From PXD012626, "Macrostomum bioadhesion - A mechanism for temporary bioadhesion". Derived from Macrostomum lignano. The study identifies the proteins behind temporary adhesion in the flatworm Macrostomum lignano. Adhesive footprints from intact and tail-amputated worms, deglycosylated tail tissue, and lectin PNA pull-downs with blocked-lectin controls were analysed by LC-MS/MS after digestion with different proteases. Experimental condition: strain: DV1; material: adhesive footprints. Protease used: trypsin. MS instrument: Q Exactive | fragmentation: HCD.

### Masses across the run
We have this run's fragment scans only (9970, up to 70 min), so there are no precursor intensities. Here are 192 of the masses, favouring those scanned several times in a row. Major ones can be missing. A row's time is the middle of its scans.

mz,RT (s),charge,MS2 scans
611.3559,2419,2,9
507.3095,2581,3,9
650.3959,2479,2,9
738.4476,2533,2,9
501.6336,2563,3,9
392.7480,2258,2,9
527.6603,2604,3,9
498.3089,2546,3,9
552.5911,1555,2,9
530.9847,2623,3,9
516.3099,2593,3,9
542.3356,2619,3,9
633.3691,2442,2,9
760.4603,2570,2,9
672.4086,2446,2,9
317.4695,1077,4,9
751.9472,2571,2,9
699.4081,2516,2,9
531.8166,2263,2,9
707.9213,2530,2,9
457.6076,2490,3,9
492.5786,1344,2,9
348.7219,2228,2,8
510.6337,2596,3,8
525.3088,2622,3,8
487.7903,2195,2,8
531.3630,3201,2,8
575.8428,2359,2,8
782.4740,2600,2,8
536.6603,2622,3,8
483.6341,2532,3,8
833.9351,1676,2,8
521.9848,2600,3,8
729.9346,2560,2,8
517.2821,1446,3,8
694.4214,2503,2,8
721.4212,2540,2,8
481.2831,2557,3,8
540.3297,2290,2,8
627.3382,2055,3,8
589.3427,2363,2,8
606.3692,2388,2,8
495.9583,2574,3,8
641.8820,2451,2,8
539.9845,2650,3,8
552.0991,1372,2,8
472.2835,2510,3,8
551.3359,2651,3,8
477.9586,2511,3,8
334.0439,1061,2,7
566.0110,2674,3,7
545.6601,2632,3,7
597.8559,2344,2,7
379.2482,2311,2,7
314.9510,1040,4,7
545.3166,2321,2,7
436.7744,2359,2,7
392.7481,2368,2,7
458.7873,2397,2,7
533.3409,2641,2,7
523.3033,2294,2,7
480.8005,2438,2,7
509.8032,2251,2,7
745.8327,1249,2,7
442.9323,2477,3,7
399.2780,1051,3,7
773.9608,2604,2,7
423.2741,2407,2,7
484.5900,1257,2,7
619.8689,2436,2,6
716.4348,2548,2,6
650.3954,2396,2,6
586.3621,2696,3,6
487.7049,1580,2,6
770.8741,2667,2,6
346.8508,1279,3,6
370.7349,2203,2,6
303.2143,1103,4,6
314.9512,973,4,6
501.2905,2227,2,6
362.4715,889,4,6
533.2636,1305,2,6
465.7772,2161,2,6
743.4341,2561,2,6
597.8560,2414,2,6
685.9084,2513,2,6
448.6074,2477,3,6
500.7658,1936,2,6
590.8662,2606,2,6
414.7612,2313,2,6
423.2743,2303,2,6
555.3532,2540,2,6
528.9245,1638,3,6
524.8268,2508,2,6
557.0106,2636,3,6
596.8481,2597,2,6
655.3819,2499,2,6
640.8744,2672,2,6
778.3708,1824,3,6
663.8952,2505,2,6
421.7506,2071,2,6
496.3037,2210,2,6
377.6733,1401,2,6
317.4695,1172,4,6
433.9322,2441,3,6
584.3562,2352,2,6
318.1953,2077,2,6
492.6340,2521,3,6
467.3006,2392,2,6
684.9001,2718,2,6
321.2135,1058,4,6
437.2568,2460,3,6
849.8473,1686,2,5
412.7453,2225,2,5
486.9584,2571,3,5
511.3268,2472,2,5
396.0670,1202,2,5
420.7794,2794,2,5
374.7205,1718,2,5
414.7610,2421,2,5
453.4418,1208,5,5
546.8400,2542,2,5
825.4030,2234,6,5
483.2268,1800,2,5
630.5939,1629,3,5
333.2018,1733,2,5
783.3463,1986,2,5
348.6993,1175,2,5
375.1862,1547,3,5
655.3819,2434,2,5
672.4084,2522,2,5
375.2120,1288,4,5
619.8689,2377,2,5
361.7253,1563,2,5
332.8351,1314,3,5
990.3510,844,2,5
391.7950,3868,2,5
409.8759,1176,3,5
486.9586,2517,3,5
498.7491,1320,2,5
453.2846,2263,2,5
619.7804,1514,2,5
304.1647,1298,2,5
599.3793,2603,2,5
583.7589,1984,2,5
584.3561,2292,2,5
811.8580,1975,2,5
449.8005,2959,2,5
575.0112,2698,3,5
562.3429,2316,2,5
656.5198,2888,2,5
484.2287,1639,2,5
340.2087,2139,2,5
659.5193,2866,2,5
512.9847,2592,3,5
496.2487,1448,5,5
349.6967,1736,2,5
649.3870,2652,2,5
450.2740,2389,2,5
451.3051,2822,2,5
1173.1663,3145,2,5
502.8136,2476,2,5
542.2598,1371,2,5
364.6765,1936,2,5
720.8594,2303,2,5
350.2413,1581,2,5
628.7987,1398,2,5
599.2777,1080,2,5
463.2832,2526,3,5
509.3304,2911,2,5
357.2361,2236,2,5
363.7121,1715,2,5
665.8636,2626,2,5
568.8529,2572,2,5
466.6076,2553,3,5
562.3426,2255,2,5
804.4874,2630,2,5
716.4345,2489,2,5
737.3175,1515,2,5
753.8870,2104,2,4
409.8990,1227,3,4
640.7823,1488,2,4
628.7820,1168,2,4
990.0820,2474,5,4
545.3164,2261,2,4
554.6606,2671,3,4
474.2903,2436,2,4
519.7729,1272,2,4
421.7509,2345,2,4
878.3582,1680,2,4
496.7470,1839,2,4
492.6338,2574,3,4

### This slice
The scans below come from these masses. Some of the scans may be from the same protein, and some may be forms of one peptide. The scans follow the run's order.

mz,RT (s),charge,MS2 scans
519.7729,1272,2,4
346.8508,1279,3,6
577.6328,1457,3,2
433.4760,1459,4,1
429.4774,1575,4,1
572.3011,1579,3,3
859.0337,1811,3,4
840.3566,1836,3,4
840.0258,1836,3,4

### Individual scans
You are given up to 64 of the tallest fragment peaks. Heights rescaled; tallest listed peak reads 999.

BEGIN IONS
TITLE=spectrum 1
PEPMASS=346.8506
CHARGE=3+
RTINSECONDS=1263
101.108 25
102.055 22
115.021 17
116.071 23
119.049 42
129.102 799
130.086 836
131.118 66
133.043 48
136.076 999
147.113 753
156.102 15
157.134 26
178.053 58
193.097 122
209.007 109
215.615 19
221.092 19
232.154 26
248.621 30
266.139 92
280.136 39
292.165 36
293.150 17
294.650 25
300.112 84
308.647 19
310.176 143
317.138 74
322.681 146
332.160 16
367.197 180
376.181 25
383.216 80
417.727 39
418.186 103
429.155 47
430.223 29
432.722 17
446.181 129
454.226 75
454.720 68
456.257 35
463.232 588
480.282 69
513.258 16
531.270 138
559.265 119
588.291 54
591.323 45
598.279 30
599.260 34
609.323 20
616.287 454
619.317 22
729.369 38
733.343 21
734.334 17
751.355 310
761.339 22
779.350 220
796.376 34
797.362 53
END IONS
First choice: LC[+57.0215]RELGYK
Est. probability: 0.99
Other possibilities: none found
Protein: WSC domain-containing protein (BOX15_Mlig032065g1, A0A267G580)
Fragment ions: 101.108: K immonium, 102.055: E immonium, 129.102: y(1)-H2O+, 130.086: y(1)-NH3+, 133.043: C(cam) immonium, 136.076: Y immonium, 147.113: y(1)+, 193.097: int GY-CO, 215.615: b(3)++, 221.092: int GY, 280.136: b(4)++, 292.165: y(2)-H2O+, 293.150: y(2)-NH3+, 310.176: y(2)+, 317.138: int C[+57.0215]R, 367.197: y(3)+, 383.216: y(6)++, 430.223: b(3)+, 446.181: int C[+57.0215]RE, 454.226: y(7)-H2O++, 454.720: y(7)-NH3++, 456.257: int RELG, 463.232: y(7)++, 480.282: y(4)+, 531.270: a(4)+, 559.265: b(4)+, 609.323: y(5)+, 729.369: b(6)+

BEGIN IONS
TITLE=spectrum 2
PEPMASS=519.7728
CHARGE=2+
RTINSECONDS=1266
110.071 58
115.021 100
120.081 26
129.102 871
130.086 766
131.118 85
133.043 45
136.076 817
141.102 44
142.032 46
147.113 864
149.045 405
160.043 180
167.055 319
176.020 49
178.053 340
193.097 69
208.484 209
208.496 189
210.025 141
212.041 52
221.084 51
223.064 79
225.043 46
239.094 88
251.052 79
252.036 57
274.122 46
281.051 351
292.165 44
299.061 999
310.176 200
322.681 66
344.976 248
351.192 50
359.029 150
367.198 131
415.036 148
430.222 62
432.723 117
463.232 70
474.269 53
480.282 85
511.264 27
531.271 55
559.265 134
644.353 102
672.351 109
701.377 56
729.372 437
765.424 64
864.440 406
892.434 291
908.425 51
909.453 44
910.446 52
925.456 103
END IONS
Same neutral mass as scan 1, at another charge and at about the same time. Shared peaks include that scan's b(3)+, b(4)+, b(6)+, y(1)+, y(2)+, y(3)+, y(4)+ and y(7)++.
First choice: LC[+57.0215]RELGYK
Est. probability: 0.99
Other possibilities: none found
Protein: WSC domain-containing protein (BOX15_Mlig032065g1, A0A267G580)
Fragment ions: 129.102: y(1)-H2O+, 130.086: y(1)-NH3+, 133.043: C(cam) immonium, 136.076: Y immonium, 147.113: y(1)+, 274.122: b(2)+, 292.165: y(2)-H2O+, 310.176: y(2)+, 367.198: y(3)+, 430.222: b(3)+, 463.232: y(7)++, 480.282: y(4)+, 511.264: p-NH3++, 531.271: a(4)+, 559.265: b(4)+, 644.353: a(5)+, 672.351: b(5)+, 701.377: a(6)+, 729.372: b(6)+, 765.424: y(6)+, 864.440: a(7)+, 892.434: b(7)+, 908.425: y(7)-NH3+, 925.456: y(7)+

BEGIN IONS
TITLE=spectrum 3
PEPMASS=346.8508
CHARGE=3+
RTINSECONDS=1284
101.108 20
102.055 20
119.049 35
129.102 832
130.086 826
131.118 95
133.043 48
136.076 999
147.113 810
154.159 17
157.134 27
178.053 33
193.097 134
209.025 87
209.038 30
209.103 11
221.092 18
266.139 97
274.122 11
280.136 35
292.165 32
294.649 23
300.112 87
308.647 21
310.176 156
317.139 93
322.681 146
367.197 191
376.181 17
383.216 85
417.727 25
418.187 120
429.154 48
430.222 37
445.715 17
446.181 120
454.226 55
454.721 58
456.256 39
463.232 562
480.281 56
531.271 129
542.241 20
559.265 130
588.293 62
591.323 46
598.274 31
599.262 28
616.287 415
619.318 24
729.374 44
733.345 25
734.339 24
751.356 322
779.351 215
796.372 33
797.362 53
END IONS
The same neutral mass as scan 2, at another charge and at about the same time. The peaks in common include that scan's b(3)+, b(4)+, b(6)+, y(1)+, y(2)+, y(3)+, y(4)+ and y(7)++.
First choice: LC[+57.0215]RELGYK
Est. probability: 0.99
Other possibilities: none found
Protein: WSC domain-containing protein (BOX15_Mlig032065g1, A0A267G580)
Fragment ions: 101.108: K immonium, 102.055: E immonium, 129.102: y(1)-H2O+, 130.086: y(1)-NH3+, 133.043: C(cam) immonium, 136.076: Y immonium, 147.113: y(1)+, 193.097: int GY-CO, 221.092: int GY, 274.122: b(2)+, 280.136: b(4)++, 292.165: y(2)-H2O+, 310.176: y(2)+, 317.139: int C[+57.0215]R, 367.197: y(3)+, 383.216: y(6)++, 430.222: b(3)+, 446.181: int C[+57.0215]RE, 454.226: y(7)-H2O++, 454.721: y(7)-NH3++, 456.256: int RELG, 463.232: y(7)++, 480.281: y(4)+, 531.271: a(4)+, 542.241: b(4)-NH3+, 559.265: b(4)+, 729.374: b(6)+

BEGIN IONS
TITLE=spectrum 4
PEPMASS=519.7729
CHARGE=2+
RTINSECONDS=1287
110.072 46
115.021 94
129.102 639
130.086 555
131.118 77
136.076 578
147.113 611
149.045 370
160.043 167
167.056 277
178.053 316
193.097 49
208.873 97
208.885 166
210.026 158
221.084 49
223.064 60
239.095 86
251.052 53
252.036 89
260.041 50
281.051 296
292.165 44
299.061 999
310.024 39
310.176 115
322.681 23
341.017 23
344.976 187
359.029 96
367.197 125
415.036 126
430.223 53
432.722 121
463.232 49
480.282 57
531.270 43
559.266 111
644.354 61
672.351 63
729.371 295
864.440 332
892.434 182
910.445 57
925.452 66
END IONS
Same precursor as scan 2 and at about the same time. Shared peaks include scan 2's b(6)+, b(7)+, y(1)+, y(2)+, y(3)+, y(4)+, y(7)+ and y(7)++.
First choice: LC[+57.0215]RELGYK
Est. probability: 0.99
Other possibilities: none found
Protein: WSC domain-containing protein (BOX15_Mlig032065g1, A0A267G580)
Fragment ions: 129.102: y(1)-H2O+, 130.086: y(1)-NH3+, 136.076: Y immonium, 147.113: y(1)+, 292.165: y(2)-H2O+, 310.176: y(2)+, 367.197: y(3)+, 430.223: b(3)+, 463.232: y(7)++, 480.282: y(4)+, 531.270: a(4)+, 559.266: b(4)+, 644.354: a(5)+, 672.351: b(5)+, 729.371: b(6)+, 864.440: a(7)+, 892.434: b(7)+, 925.452: y(7)+

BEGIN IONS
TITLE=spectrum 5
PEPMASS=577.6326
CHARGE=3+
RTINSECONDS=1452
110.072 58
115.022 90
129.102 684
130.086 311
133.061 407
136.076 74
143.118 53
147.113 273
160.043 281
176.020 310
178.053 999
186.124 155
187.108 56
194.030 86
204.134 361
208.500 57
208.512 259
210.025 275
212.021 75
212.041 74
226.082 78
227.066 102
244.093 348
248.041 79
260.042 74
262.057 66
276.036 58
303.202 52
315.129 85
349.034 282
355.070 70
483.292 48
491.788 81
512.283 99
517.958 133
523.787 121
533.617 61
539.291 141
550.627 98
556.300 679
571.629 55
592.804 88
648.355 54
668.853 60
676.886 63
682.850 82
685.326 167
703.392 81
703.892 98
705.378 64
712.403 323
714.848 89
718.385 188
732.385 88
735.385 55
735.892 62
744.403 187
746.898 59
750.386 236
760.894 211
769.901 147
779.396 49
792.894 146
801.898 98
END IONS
First choice: DQAVRDLTERPM[+15.9949]VGK
Est. probability: 0.98
Other possibilities: none found
Protein: WSC domain-containing protein (BOX15_Mlig032065g1, A0A267G580)
Fragment ions: 129.102: y(1)-H2O+, 130.086: y(1)-NH3+, 147.113: y(1)+, 186.124: y(2)-H2O+, 187.108: y(2)-NH3+, 204.134: y(2)+, 226.082: b(2)-H2O+, 227.066: b(2)-NH3+, 244.093: b(2)+, 303.202: y(3)+, 315.129: b(3)+, 483.292: y(5)-CH4SO+, 491.788: y(9)-CH4SO++, 523.787: y(9)++, 539.291: y(14)+++, 556.300: p-CH4SO+++, 571.629: p-H2O+++, 592.804: b(10)++, 685.326: b(6)+, 703.392: y(6)+, 712.403: y(13)-CH4SO++, 714.848: b(12)++, 735.892: y(13)-NH3++, 744.403: y(13)++, 792.894: b(14)++

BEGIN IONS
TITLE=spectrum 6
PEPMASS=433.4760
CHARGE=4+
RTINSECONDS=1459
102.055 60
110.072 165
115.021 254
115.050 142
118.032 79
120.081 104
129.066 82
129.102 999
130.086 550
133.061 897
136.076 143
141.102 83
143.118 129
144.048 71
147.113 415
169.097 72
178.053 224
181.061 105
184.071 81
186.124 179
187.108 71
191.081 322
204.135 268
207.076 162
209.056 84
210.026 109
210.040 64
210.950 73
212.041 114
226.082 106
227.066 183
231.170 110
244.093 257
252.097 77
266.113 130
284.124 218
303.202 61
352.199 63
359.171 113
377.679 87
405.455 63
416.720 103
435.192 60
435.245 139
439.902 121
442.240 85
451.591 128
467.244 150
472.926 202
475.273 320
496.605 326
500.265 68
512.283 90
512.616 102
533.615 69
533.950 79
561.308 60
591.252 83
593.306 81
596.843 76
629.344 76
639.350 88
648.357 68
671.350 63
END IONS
Same neutral mass as scan 5, at another charge and at about the same time. The peaks in common include scan 5's b(2)+, y(1)+, y(2)+ and y(3)+.
First choice: DQAVRDLTERPM[+15.9949]VGK
Est. probability: 0.98
Other possibilities: none found
Protein: WSC domain-containing protein (BOX15_Mlig032065g1, A0A267G580)
Fragment ions: 102.055: E immonium, 129.102: y(1)-H2O+, 130.086: y(1)-NH3+, 147.113: y(1)+, 186.124: y(2)-H2O+, 187.108: y(2)-NH3+, 204.135: y(2)+, 226.082: b(2)-H2O+, 227.066: b(2)-NH3+, 244.093: b(2)+, 303.202: y(3)+, 352.199: y(6)++, 416.720: y(7)++, 435.245: y(8)-CH4SO++, 439.902: y(11)+++, 442.240: int AVRD, 467.244: y(8)++, 472.926: y(12)+++, 496.605: y(13)+++, 500.265: int RPM[+15.9949]V

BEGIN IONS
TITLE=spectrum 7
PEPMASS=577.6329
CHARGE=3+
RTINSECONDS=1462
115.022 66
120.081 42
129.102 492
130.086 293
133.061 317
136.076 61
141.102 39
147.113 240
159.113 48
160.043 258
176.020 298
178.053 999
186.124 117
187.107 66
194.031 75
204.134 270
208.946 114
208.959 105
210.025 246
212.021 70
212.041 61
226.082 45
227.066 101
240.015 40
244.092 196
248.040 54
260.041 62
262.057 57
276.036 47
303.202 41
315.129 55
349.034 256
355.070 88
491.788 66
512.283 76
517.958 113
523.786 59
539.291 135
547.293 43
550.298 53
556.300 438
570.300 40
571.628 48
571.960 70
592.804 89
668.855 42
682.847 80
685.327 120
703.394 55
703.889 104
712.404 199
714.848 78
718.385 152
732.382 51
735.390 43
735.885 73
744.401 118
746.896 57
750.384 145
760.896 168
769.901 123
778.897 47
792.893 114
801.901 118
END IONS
Same precursor as scan 5 and at about the same time. Recurring here: scan 5's b(14)++, y(1)+, y(2)+, y(3)+, y(6)+, y(9)++, y(13)++ and y(14)+++.
First choice: DQAVRDLTERPM[+15.9949]VGK
Est. probability: 0.98
Other possibilities: none found
Protein: WSC domain-containing protein (BOX15_Mlig032065g1, A0A267G580)
Fragment ions: 129.102: y(1)-H2O+, 130.086: y(1)-NH3+, 147.113: y(1)+, 186.124: y(2)-H2O+, 187.107: y(2)-NH3+, 204.134: y(2)+, 226.082: b(2)-H2O+, 227.066: b(2)-NH3+, 244.092: b(2)+, 303.202: y(3)+, 315.129: b(3)+, 491.788: y(9)-CH4SO++, 523.786: y(9)++, 539.291: y(14)+++, 547.293: y(5)+, 556.300: p-CH4SO+++, 570.300: b(5)+, 571.628: p-H2O+++, 571.960: p-NH3+++, 592.804: b(10)++, 685.327: b(6)+, 703.394: y(6)+, 712.404: y(13)-CH4SO++, 714.848: b(12)++, 735.885: y(13)-NH3++, 744.401: y(13)++, 792.893: b(14)++

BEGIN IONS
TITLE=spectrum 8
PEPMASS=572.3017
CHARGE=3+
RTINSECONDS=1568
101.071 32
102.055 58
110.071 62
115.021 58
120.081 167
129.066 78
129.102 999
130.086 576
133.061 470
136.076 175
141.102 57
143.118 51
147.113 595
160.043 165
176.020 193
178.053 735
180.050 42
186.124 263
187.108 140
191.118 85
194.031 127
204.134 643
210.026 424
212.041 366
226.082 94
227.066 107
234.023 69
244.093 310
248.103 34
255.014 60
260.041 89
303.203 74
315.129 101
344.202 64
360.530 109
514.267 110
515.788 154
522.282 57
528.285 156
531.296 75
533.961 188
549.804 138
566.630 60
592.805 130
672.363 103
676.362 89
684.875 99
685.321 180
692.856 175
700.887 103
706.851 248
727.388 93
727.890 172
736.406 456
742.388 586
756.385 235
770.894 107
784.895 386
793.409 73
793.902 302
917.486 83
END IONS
Relative to scan 6, this peptide measures about 15.99 Da lighter. The peaks in common include scan 6's b(2)+, y(1)+, y(2)+ and y(3)+. Shifted by that mass, divided by the ion's charge: that scan's y(6)++ to 344.202.
First choice: DQAVRDLTERPMVGK
Est. probability: 0.99
Other possibilities: none found
Protein: WSC domain-containing protein (BOX15_Mlig032065g1, A0A267G580)
Fragment ions: 101.071: Q immonium, 102.055: E immonium, 129.102: y(1)-H2O+, 130.086: y(1)-NH3+, 147.113: y(1)+, 186.124: y(2)-H2O+, 187.108: y(2)-NH3+, 204.134: y(2)+, 226.082: b(2)-H2O+, 227.066: b(2)-NH3+, 244.093: b(2)+, 303.203: y(3)+, 315.129: b(3)+, 344.202: y(6)++, 514.267: y(5)-NH3+, 515.788: y(9)++, 531.296: y(5)+, 533.961: y(14)+++, 566.630: p-NH3+++, 592.805: b(10)++, 685.321: b(6)+, 700.887: y(12)++, 706.851: b(12)++, 727.890: y(13)-NH3++, 736.406: y(13)++, 756.385: b(13)++, 784.895: b(14)++, 917.486: y(8)+

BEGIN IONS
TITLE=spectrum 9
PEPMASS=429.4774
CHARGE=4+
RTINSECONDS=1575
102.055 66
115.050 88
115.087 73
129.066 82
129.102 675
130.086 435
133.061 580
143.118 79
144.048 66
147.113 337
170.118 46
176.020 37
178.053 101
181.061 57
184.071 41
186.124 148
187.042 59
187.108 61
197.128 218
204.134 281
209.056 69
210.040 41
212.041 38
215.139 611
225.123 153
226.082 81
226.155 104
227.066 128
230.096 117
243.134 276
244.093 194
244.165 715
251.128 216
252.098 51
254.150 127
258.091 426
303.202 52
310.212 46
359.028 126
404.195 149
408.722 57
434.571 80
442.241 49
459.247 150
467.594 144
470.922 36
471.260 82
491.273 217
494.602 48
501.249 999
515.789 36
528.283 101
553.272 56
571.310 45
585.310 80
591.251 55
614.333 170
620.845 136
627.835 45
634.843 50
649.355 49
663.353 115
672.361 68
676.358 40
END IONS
The same neutral mass as scan 8, in a different charge state and at about the same time. The peaks in common include that scan's b(2)+, y(1)+, y(2)+, y(3)+ and y(9)++.
First choice: DQAVRDLTERPMVGK
Est. probability: 0.99
Other possibilities: none found
Protein: WSC domain-containing protein (BOX15_Mlig032065g1, A0A267G580)
Fragment ions: 102.055: E immonium, 129.102: y(1)-H2O+, 130.086: y(1)-NH3+, 147.113: y(1)+, 186.124: y(2)-H2O+, 187.108: y(2)-NH3+, 204.134: y(2)+, 226.082: b(2)-H2O+, 227.066: b(2)-NH3+, 244.093: b(2)+, 303.202: y(3)+, 408.722: y(7)++, 434.571: y(11)+++, 442.241: int AVRD, 459.247: y(8)++, 467.594: y(12)+++, 491.273: y(13)+++, 515.789: y(9)++, 553.272: b(5)-NH3+

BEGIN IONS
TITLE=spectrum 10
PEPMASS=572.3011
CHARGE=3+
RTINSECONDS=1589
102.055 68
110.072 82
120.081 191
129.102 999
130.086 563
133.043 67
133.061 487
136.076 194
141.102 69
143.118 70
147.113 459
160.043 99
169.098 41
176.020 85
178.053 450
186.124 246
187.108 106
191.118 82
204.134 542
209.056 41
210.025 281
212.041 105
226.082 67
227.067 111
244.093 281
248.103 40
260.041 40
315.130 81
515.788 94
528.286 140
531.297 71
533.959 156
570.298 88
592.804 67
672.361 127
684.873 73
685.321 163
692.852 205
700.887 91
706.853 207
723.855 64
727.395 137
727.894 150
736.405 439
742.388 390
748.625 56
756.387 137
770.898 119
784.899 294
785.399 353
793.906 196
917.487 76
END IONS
The same neutral mass as scan 9, at another charge and at about the same time. The peaks in common include that scan's b(2)+, y(1)+, y(2)+ and y(9)++.
First choice: DQAVRDLTERPMVGK
Est. probability: 0.99
Other possibilities: none found
Protein: WSC domain-containing protein (BOX15_Mlig032065g1, A0A267G580)
Fragment ions: 102.055: E immonium, 129.102: y(1)-H2O+, 130.086: y(1)-NH3+, 147.113: y(1)+, 186.124: y(2)-H2O+, 187.108: y(2)-NH3+, 204.134: y(2)+, 226.082: b(2)-H2O+, 227.067: b(2)-NH3+, 244.093: b(2)+, 315.130: b(3)+, 515.788: y(9)++, 531.297: y(5)+, 533.959: y(14)+++, 570.298: b(5)+, 592.804: b(10)++, 685.321: b(6)+, 700.887: y(12)++, 706.853: b(12)++, 727.395: y(13)-H2O++, 727.894: y(13)-NH3++, 736.405: y(13)++, 756.387: b(13)++, 784.899: b(14)++, 785.399: b(14)++ isotope, 917.487: y(8)+

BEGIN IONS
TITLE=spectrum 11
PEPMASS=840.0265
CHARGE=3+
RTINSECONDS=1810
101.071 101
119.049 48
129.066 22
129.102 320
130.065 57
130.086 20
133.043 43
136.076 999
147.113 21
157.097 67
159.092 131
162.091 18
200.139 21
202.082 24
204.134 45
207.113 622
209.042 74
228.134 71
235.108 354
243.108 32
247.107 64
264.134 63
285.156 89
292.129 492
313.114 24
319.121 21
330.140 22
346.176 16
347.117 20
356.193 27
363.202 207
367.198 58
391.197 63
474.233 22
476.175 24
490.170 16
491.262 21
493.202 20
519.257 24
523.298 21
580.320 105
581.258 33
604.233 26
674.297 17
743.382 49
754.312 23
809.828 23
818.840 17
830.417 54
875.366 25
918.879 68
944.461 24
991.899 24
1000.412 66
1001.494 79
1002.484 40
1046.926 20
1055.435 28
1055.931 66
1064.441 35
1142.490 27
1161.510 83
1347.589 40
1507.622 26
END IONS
First choice: YAGVQYSNQC[+57.0215]WC[+57.0215]GNSYGRYGK
Est. probability: 0.99
Other possibilities: none found
Protein: WSC domain-containing protein (BOX15_Mlig032065g1, A0A267G580)
Fragment ions: 101.071: Q immonium, 129.066: int AG, 129.102: y(1)-H2O+, 130.086: y(1)-NH3+, 133.043: C(cam) immonium, 136.076: Y immonium, 147.113: y(1)+, 157.097: int GV, 159.092: W immonium, 200.139: int VQ-CO, 202.082: int SN, 204.134: y(2)+, 207.113: a(2)+, 228.134: int VQ, 235.108: b(2)+, 243.108: int NQ, 264.134: a(3)+, 285.156: int GVQ, 292.129: b(3)+, 319.121: int C[+57.0215]W-CO, 330.140: int SNQ, 347.117: int C[+57.0215]W, 356.193: int AGVQ, 363.202: a(4)+, 367.198: y(3)+, 391.197: b(4)+, 490.170: int SNQC[+57.0215], 491.262: a(5)+, 493.202: int QYSN, 519.257: b(5)+, 523.298: y(4)+, 580.320: y(5)+, 581.258: y(10)++, 674.297: y(11)++, 743.382: y(6)+, 754.312: y(12)++, 809.828: y(13)-NH3++, 830.417: y(7)+, 875.366: y(14)++, 918.879: y(15)++, 944.461: y(8)+, 991.899: y(16)-NH3++, 1000.412: y(16)++, 1055.435: y(17)-H2O++, 1055.931: y(17)-NH3++, 1064.441: y(17)++, 1142.490: y(19)++, 1161.510: y(10)+, 1347.589: y(11)+, 1507.622: y(12)+

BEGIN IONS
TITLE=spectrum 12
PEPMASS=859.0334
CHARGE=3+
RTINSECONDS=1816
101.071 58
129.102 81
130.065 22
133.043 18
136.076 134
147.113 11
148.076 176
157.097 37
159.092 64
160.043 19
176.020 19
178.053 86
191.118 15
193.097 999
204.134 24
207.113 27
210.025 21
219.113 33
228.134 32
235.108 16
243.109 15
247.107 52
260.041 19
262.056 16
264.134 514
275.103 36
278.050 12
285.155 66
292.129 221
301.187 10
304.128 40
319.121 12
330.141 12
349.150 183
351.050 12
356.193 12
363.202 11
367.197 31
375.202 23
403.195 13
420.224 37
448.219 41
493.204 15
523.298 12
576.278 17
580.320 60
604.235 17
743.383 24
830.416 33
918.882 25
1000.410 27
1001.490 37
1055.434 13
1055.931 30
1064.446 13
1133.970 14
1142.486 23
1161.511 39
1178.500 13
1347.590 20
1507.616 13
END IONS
Relative to scan 11, the neutral mass is about 57.02 Da heavier. The peaks in common include scan 11's y(7)+, y(10)+, y(11)+, y(12)+, y(15)++, y(16)++, y(17)++ and y(19)++. Moved by the same mass: that scan's b(2)+ to 292.129, b(3)+ to 349.150, b(4)+ to 448.219, b(5)+ to 576.278.
First choice: [+57.0215]-YAGVQYSNQC[+57.0215]WC[+57.0215]GNSYGRYGK
Est. probability: 0.70
Other possibilities: none of these, probability 0.30
Protein: WSC domain-containing protein (BOX15_Mlig032065g1, A0A267G580), if the peptide is right
Fragment ions: 101.071: Q immonium, 129.102: y(1)-H2O+, 133.043: C(cam) immonium, 136.076: Y immonium, 147.113: y(1)+, 157.097: int GV, 159.092: W immonium, 193.097: a(1)+, 204.134: y(2)+, 228.134: int VQ, 243.109: int NQ, 264.134: a(2)+, 285.155: int GVQ, 292.129: b(2)+, 330.141: int SNQ, 349.150: b(3)+, 356.193: int AGVQ, 367.197: y(3)+, 420.224: a(4)+, 448.219: b(4)+, 493.204: int QYSN, 523.298: y(4)+, 576.278: b(5)+, 580.320: y(5)+, 743.383: y(6)+, 830.416: y(7)+, 918.882: y(15)++, 1000.410: y(16)++, 1055.434: y(17)-H2O++, 1055.931: y(17)-NH3++, 1064.446: y(17)++, 1133.970: y(19)-NH3++, 1142.486: y(19)++, 1161.511: y(10)+, 1347.590: y(11)+, 1507.616: y(12)+

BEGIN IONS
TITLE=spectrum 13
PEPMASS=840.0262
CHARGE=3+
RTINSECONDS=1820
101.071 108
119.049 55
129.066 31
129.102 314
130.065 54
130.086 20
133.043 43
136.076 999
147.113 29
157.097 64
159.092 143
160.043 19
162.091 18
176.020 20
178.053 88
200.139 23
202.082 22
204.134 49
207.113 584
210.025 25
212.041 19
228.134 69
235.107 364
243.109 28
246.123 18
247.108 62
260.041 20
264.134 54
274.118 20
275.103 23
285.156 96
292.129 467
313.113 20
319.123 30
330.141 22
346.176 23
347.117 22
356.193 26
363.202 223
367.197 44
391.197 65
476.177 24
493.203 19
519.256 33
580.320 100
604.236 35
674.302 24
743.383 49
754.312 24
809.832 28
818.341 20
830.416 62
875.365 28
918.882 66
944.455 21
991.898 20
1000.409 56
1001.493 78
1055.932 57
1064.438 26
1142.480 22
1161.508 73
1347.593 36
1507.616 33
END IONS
The same precursor as scan 11 and at about the same time. Recurring here: scan 11's y(11)++, y(12)+, y(12)++, y(14)++, y(15)++, y(16)++, y(17)++ and y(19)++.
First choice: YAGVQYSNQC[+57.0215]WC[+57.0215]GNSYGRYGK
Est. probability: 0.99
Other possibilities: none found
Protein: WSC domain-containing protein (BOX15_Mlig032065g1, A0A267G580)
Fragment ions: 101.071: Q immonium, 129.066: int AG, 129.102: y(1)-H2O+, 130.086: y(1)-NH3+, 133.043: C(cam) immonium, 136.076: Y immonium, 147.113: y(1)+, 157.097: int GV, 159.092: W immonium, 200.139: int VQ-CO, 202.082: int SN, 204.134: y(2)+, 207.113: a(2)+, 228.134: int VQ, 235.107: b(2)+, 243.109: int NQ, 264.134: a(3)+, 274.118: b(3)-H2O+, 285.156: int GVQ, 292.129: b(3)+, 319.123: int C[+57.0215]W-CO, 330.141: int SNQ, 347.117: int C[+57.0215]W, 356.193: int AGVQ, 363.202: a(4)+, 367.197: y(3)+, 391.197: b(4)+, 493.203: int QYSN, 519.256: b(5)+, 580.320: y(5)+, 674.302: y(11)++, 743.383: y(6)+, 754.312: y(12)++, 809.832: y(13)-NH3++, 818.341: y(13)++, 830.416: y(7)+, 875.365: y(14)++, 918.882: y(15)++, 944.455: y(8)+, 991.898: y(16)-NH3++, 1000.409: y(16)++, 1055.932: y(17)-NH3++, 1064.438: y(17)++, 1142.480: y(19)++, 1161.508: y(10)+, 1347.593: y(11)+, 1507.616: y(12)+

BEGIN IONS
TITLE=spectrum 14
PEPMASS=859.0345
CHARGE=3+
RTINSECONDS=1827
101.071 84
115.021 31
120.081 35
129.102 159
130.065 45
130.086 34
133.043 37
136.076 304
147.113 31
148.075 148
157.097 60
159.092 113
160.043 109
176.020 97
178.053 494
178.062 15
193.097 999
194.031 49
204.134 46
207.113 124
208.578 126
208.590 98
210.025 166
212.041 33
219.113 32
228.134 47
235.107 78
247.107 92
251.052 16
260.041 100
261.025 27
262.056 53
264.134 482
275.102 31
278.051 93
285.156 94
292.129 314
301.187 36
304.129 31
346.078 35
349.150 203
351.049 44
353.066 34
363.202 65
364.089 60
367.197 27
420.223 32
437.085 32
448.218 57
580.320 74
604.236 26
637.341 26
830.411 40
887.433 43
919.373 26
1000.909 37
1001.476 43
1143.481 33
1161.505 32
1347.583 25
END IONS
Against scan 11, the neutral mass is about 57.02 Da heavier. Recurring here: scan 11's y(1)+, y(2)+, y(3)+, y(5)+, y(7)+, y(10)+ and y(11)+. Moved by the same mass: that scan's b(2)+ to 292.129, b(3)+ to 349.150, b(4)+ to 448.218, y(8)+ to 1001.476 (y(9)+ here).
First choice: [+57.0215]-YAGVQYSNQC[+57.0215]WC[+57.0215]GNSYGRYGK
Est. probability: 0.70
Other possibilities: none of these, probability 0.30
Protein: WSC domain-containing protein (BOX15_Mlig032065g1, A0A267G580), if the peptide is right
Fragment ions: 101.071: Q immonium, 129.102: y(1)-H2O+, 130.086: y(1)-NH3+, 133.043: C(cam) immonium, 136.076: Y immonium, 147.113: y(1)+, 157.097: int GV, 159.092: W immonium, 193.097: a(1)+, 204.134: y(2)+, 228.134: int VQ, 264.134: a(2)+, 285.156: int GVQ, 292.129: b(2)+, 349.150: b(3)+, 367.197: y(3)+, 420.223: a(4)+, 448.218: b(4)+, 580.320: y(5)+, 830.411: y(7)+, 1001.476: y(9)+, 1161.505: y(10)+, 1347.583: y(11)+

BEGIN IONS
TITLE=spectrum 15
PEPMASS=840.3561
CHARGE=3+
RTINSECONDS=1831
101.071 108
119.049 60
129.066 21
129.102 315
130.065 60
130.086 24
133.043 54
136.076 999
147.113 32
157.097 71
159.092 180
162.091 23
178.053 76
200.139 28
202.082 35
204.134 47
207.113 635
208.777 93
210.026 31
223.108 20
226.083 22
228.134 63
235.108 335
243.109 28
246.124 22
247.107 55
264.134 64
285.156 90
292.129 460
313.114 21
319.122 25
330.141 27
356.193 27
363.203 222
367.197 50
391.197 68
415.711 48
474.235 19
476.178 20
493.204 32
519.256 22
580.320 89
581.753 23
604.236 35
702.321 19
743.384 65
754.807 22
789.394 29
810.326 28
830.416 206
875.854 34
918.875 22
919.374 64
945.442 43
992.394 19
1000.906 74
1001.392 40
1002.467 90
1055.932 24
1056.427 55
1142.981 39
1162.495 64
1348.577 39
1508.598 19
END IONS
Against scan 11, the neutral mass is about 0.99 Da heavier. Recurring here: that scan's b(4)+, b(5)+, y(1)+, y(2)+, y(3)+, y(5)+, y(6)+ and y(7)+. Moved by the same mass, divided by the ion's charge: that scan's y(8)+ to 945.442, y(10)+ to 1162.495, y(10)++ to 581.753, y(11)+ to 1348.577, y(12)+ to 1508.598.
First choice: YAGVQYSNQC[+57.0215]WC[+57.0215]GN[+0.9840]SYGRYGK
Est. probability: 0.99
Other possibilities: none found
Protein: WSC domain-containing protein (BOX15_Mlig032065g1, A0A267G580)
Fragment ions: 101.071: Q immonium, 129.066: int AG, 129.102: y(1)-H2O+, 130.086: y(1)-NH3+, 133.043: C(cam) immonium, 136.076: Y immonium, 147.113: y(1)+, 157.097: int GV, 159.092: W immonium, 200.139: int VQ-CO, 202.082: int SN, 204.134: y(2)+, 207.113: a(2)+, 228.134: int VQ, 235.108: b(2)+, 243.109: int NQ, 264.134: a(3)+, 285.156: int GVQ, 292.129: b(3)+, 330.141: int SNQ, 356.193: int AGVQ, 363.203: a(4)+, 367.197: y(3)+, 391.197: b(4)+, 415.711: y(7)++, 493.204: int QYSN, 519.256: b(5)+, 580.320: y(5)+, 581.753: y(10)++, 743.384: y(6)+, 754.807: y(12)++, 810.326: y(13)-NH3++, 830.416: y(7)+, 875.854: y(14)++, 919.374: y(15)++, 945.442: y(8)+, 992.394: y(16)-NH3++, 1000.906: y(16)++, 1002.467: y(9)+, 1055.932: y(17)-H2O++, 1056.427: y(17)-NH3++, 1142.981: y(19)++, 1162.495: y(10)+, 1348.577: y(11)+, 1508.598: y(12)+

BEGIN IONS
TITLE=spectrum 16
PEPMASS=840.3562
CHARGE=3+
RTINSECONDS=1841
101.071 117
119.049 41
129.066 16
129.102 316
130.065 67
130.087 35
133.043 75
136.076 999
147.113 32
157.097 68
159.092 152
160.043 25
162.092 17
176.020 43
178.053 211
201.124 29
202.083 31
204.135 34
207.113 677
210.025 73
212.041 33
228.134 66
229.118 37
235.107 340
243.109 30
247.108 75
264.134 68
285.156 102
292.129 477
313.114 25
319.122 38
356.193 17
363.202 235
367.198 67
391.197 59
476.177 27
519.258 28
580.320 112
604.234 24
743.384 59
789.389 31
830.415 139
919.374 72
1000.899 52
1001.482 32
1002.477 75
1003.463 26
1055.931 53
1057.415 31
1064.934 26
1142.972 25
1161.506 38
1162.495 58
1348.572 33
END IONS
The same precursor as scan 15 and at about the same time. Recurring here: that scan's y(5)+, y(6)+, y(7)+, y(10)+, y(11)+, y(15)++, y(16)++ and y(19)++.
First choice: YAGVQYSNQC[+57.0215]WC[+57.0215]GN[+0.9840]SYGRYGK
Est. probability: 0.90
Other possibilities: none found
Protein: WSC domain-containing protein (BOX15_Mlig032065g1, A0A267G580)
Fragment ions: 101.071: Q immonium, 129.066: int AG, 129.102: y(1)-H2O+, 130.087: y(1)-NH3+, 133.043: C(cam) immonium, 136.076: Y immonium, 147.113: y(1)+, 157.097: int GV, 159.092: W immonium, 202.083: int SN, 204.135: y(2)+, 207.113: a(2)+, 228.134: int VQ, 235.107: b(2)+, 243.109: int NQ, 264.134: a(3)+, 285.156: int GVQ, 292.129: b(3)+, 356.193: int AGVQ, 363.202: a(4)+, 367.198: y(3)+, 391.197: b(4)+, 519.258: b(5)+, 580.320: y(5)+, 743.384: y(6)+, 830.415: y(7)+, 919.374: y(15)++, 1000.899: y(16)++, 1055.931: y(17)-H2O++, 1064.934: y(17)++, 1142.972: y(19)++, 1162.495: y(10)+, 1348.572: y(11)+

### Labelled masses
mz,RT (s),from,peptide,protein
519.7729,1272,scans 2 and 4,LC[+57.0215]RELGYK,WSC domain-containing protein (A0A267G580)
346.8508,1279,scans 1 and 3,LC[+57.0215]RELGYK,WSC domain-containing protein (A0A267G580)
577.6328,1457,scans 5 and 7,DQAVRDLTERPM[+15.9949]VGK,WSC domain-containing protein (A0A267G580)
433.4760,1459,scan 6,DQAVRDLTERPM[+15.9949]VGK,WSC domain-containing protein (A0A267G580)
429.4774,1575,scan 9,DQAVRDLTERPMVGK,WSC domain-containing protein (A0A267G580)
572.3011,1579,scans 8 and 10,DQAVRDLTERPMVGK,WSC domain-containing protein (A0A267G580)
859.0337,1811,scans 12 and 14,[+57.0215]-YAGVQYSNQC[+57.0215]WC[+57.0215]GNSYGRYGK (uncertain),"WSC domain-containing protein (A0A267G580), if the peptide is right"
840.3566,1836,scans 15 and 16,YAGVQYSNQC[+57.0215]WC[+57.0215]GN[+0.9840]SYGRYGK,WSC domain-containing protein (A0A267G580)
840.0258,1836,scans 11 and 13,YAGVQYSNQC[+57.0215]WC[+57.0215]GNSYGRYGK,WSC domain-containing protein (A0A267G580)

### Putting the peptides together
- Scans 1, 2, 3, 4, 5, 6, 7, 8, 9, 10, 11, 13, 15 and 16: 3 peptides of WSC domain-containing protein (BOX15_Mlig032065g1, A0A267G580). These scans cover residues 647-661 and 670-698 of its 1483 residues. Scans 12 and 14 may belong here too.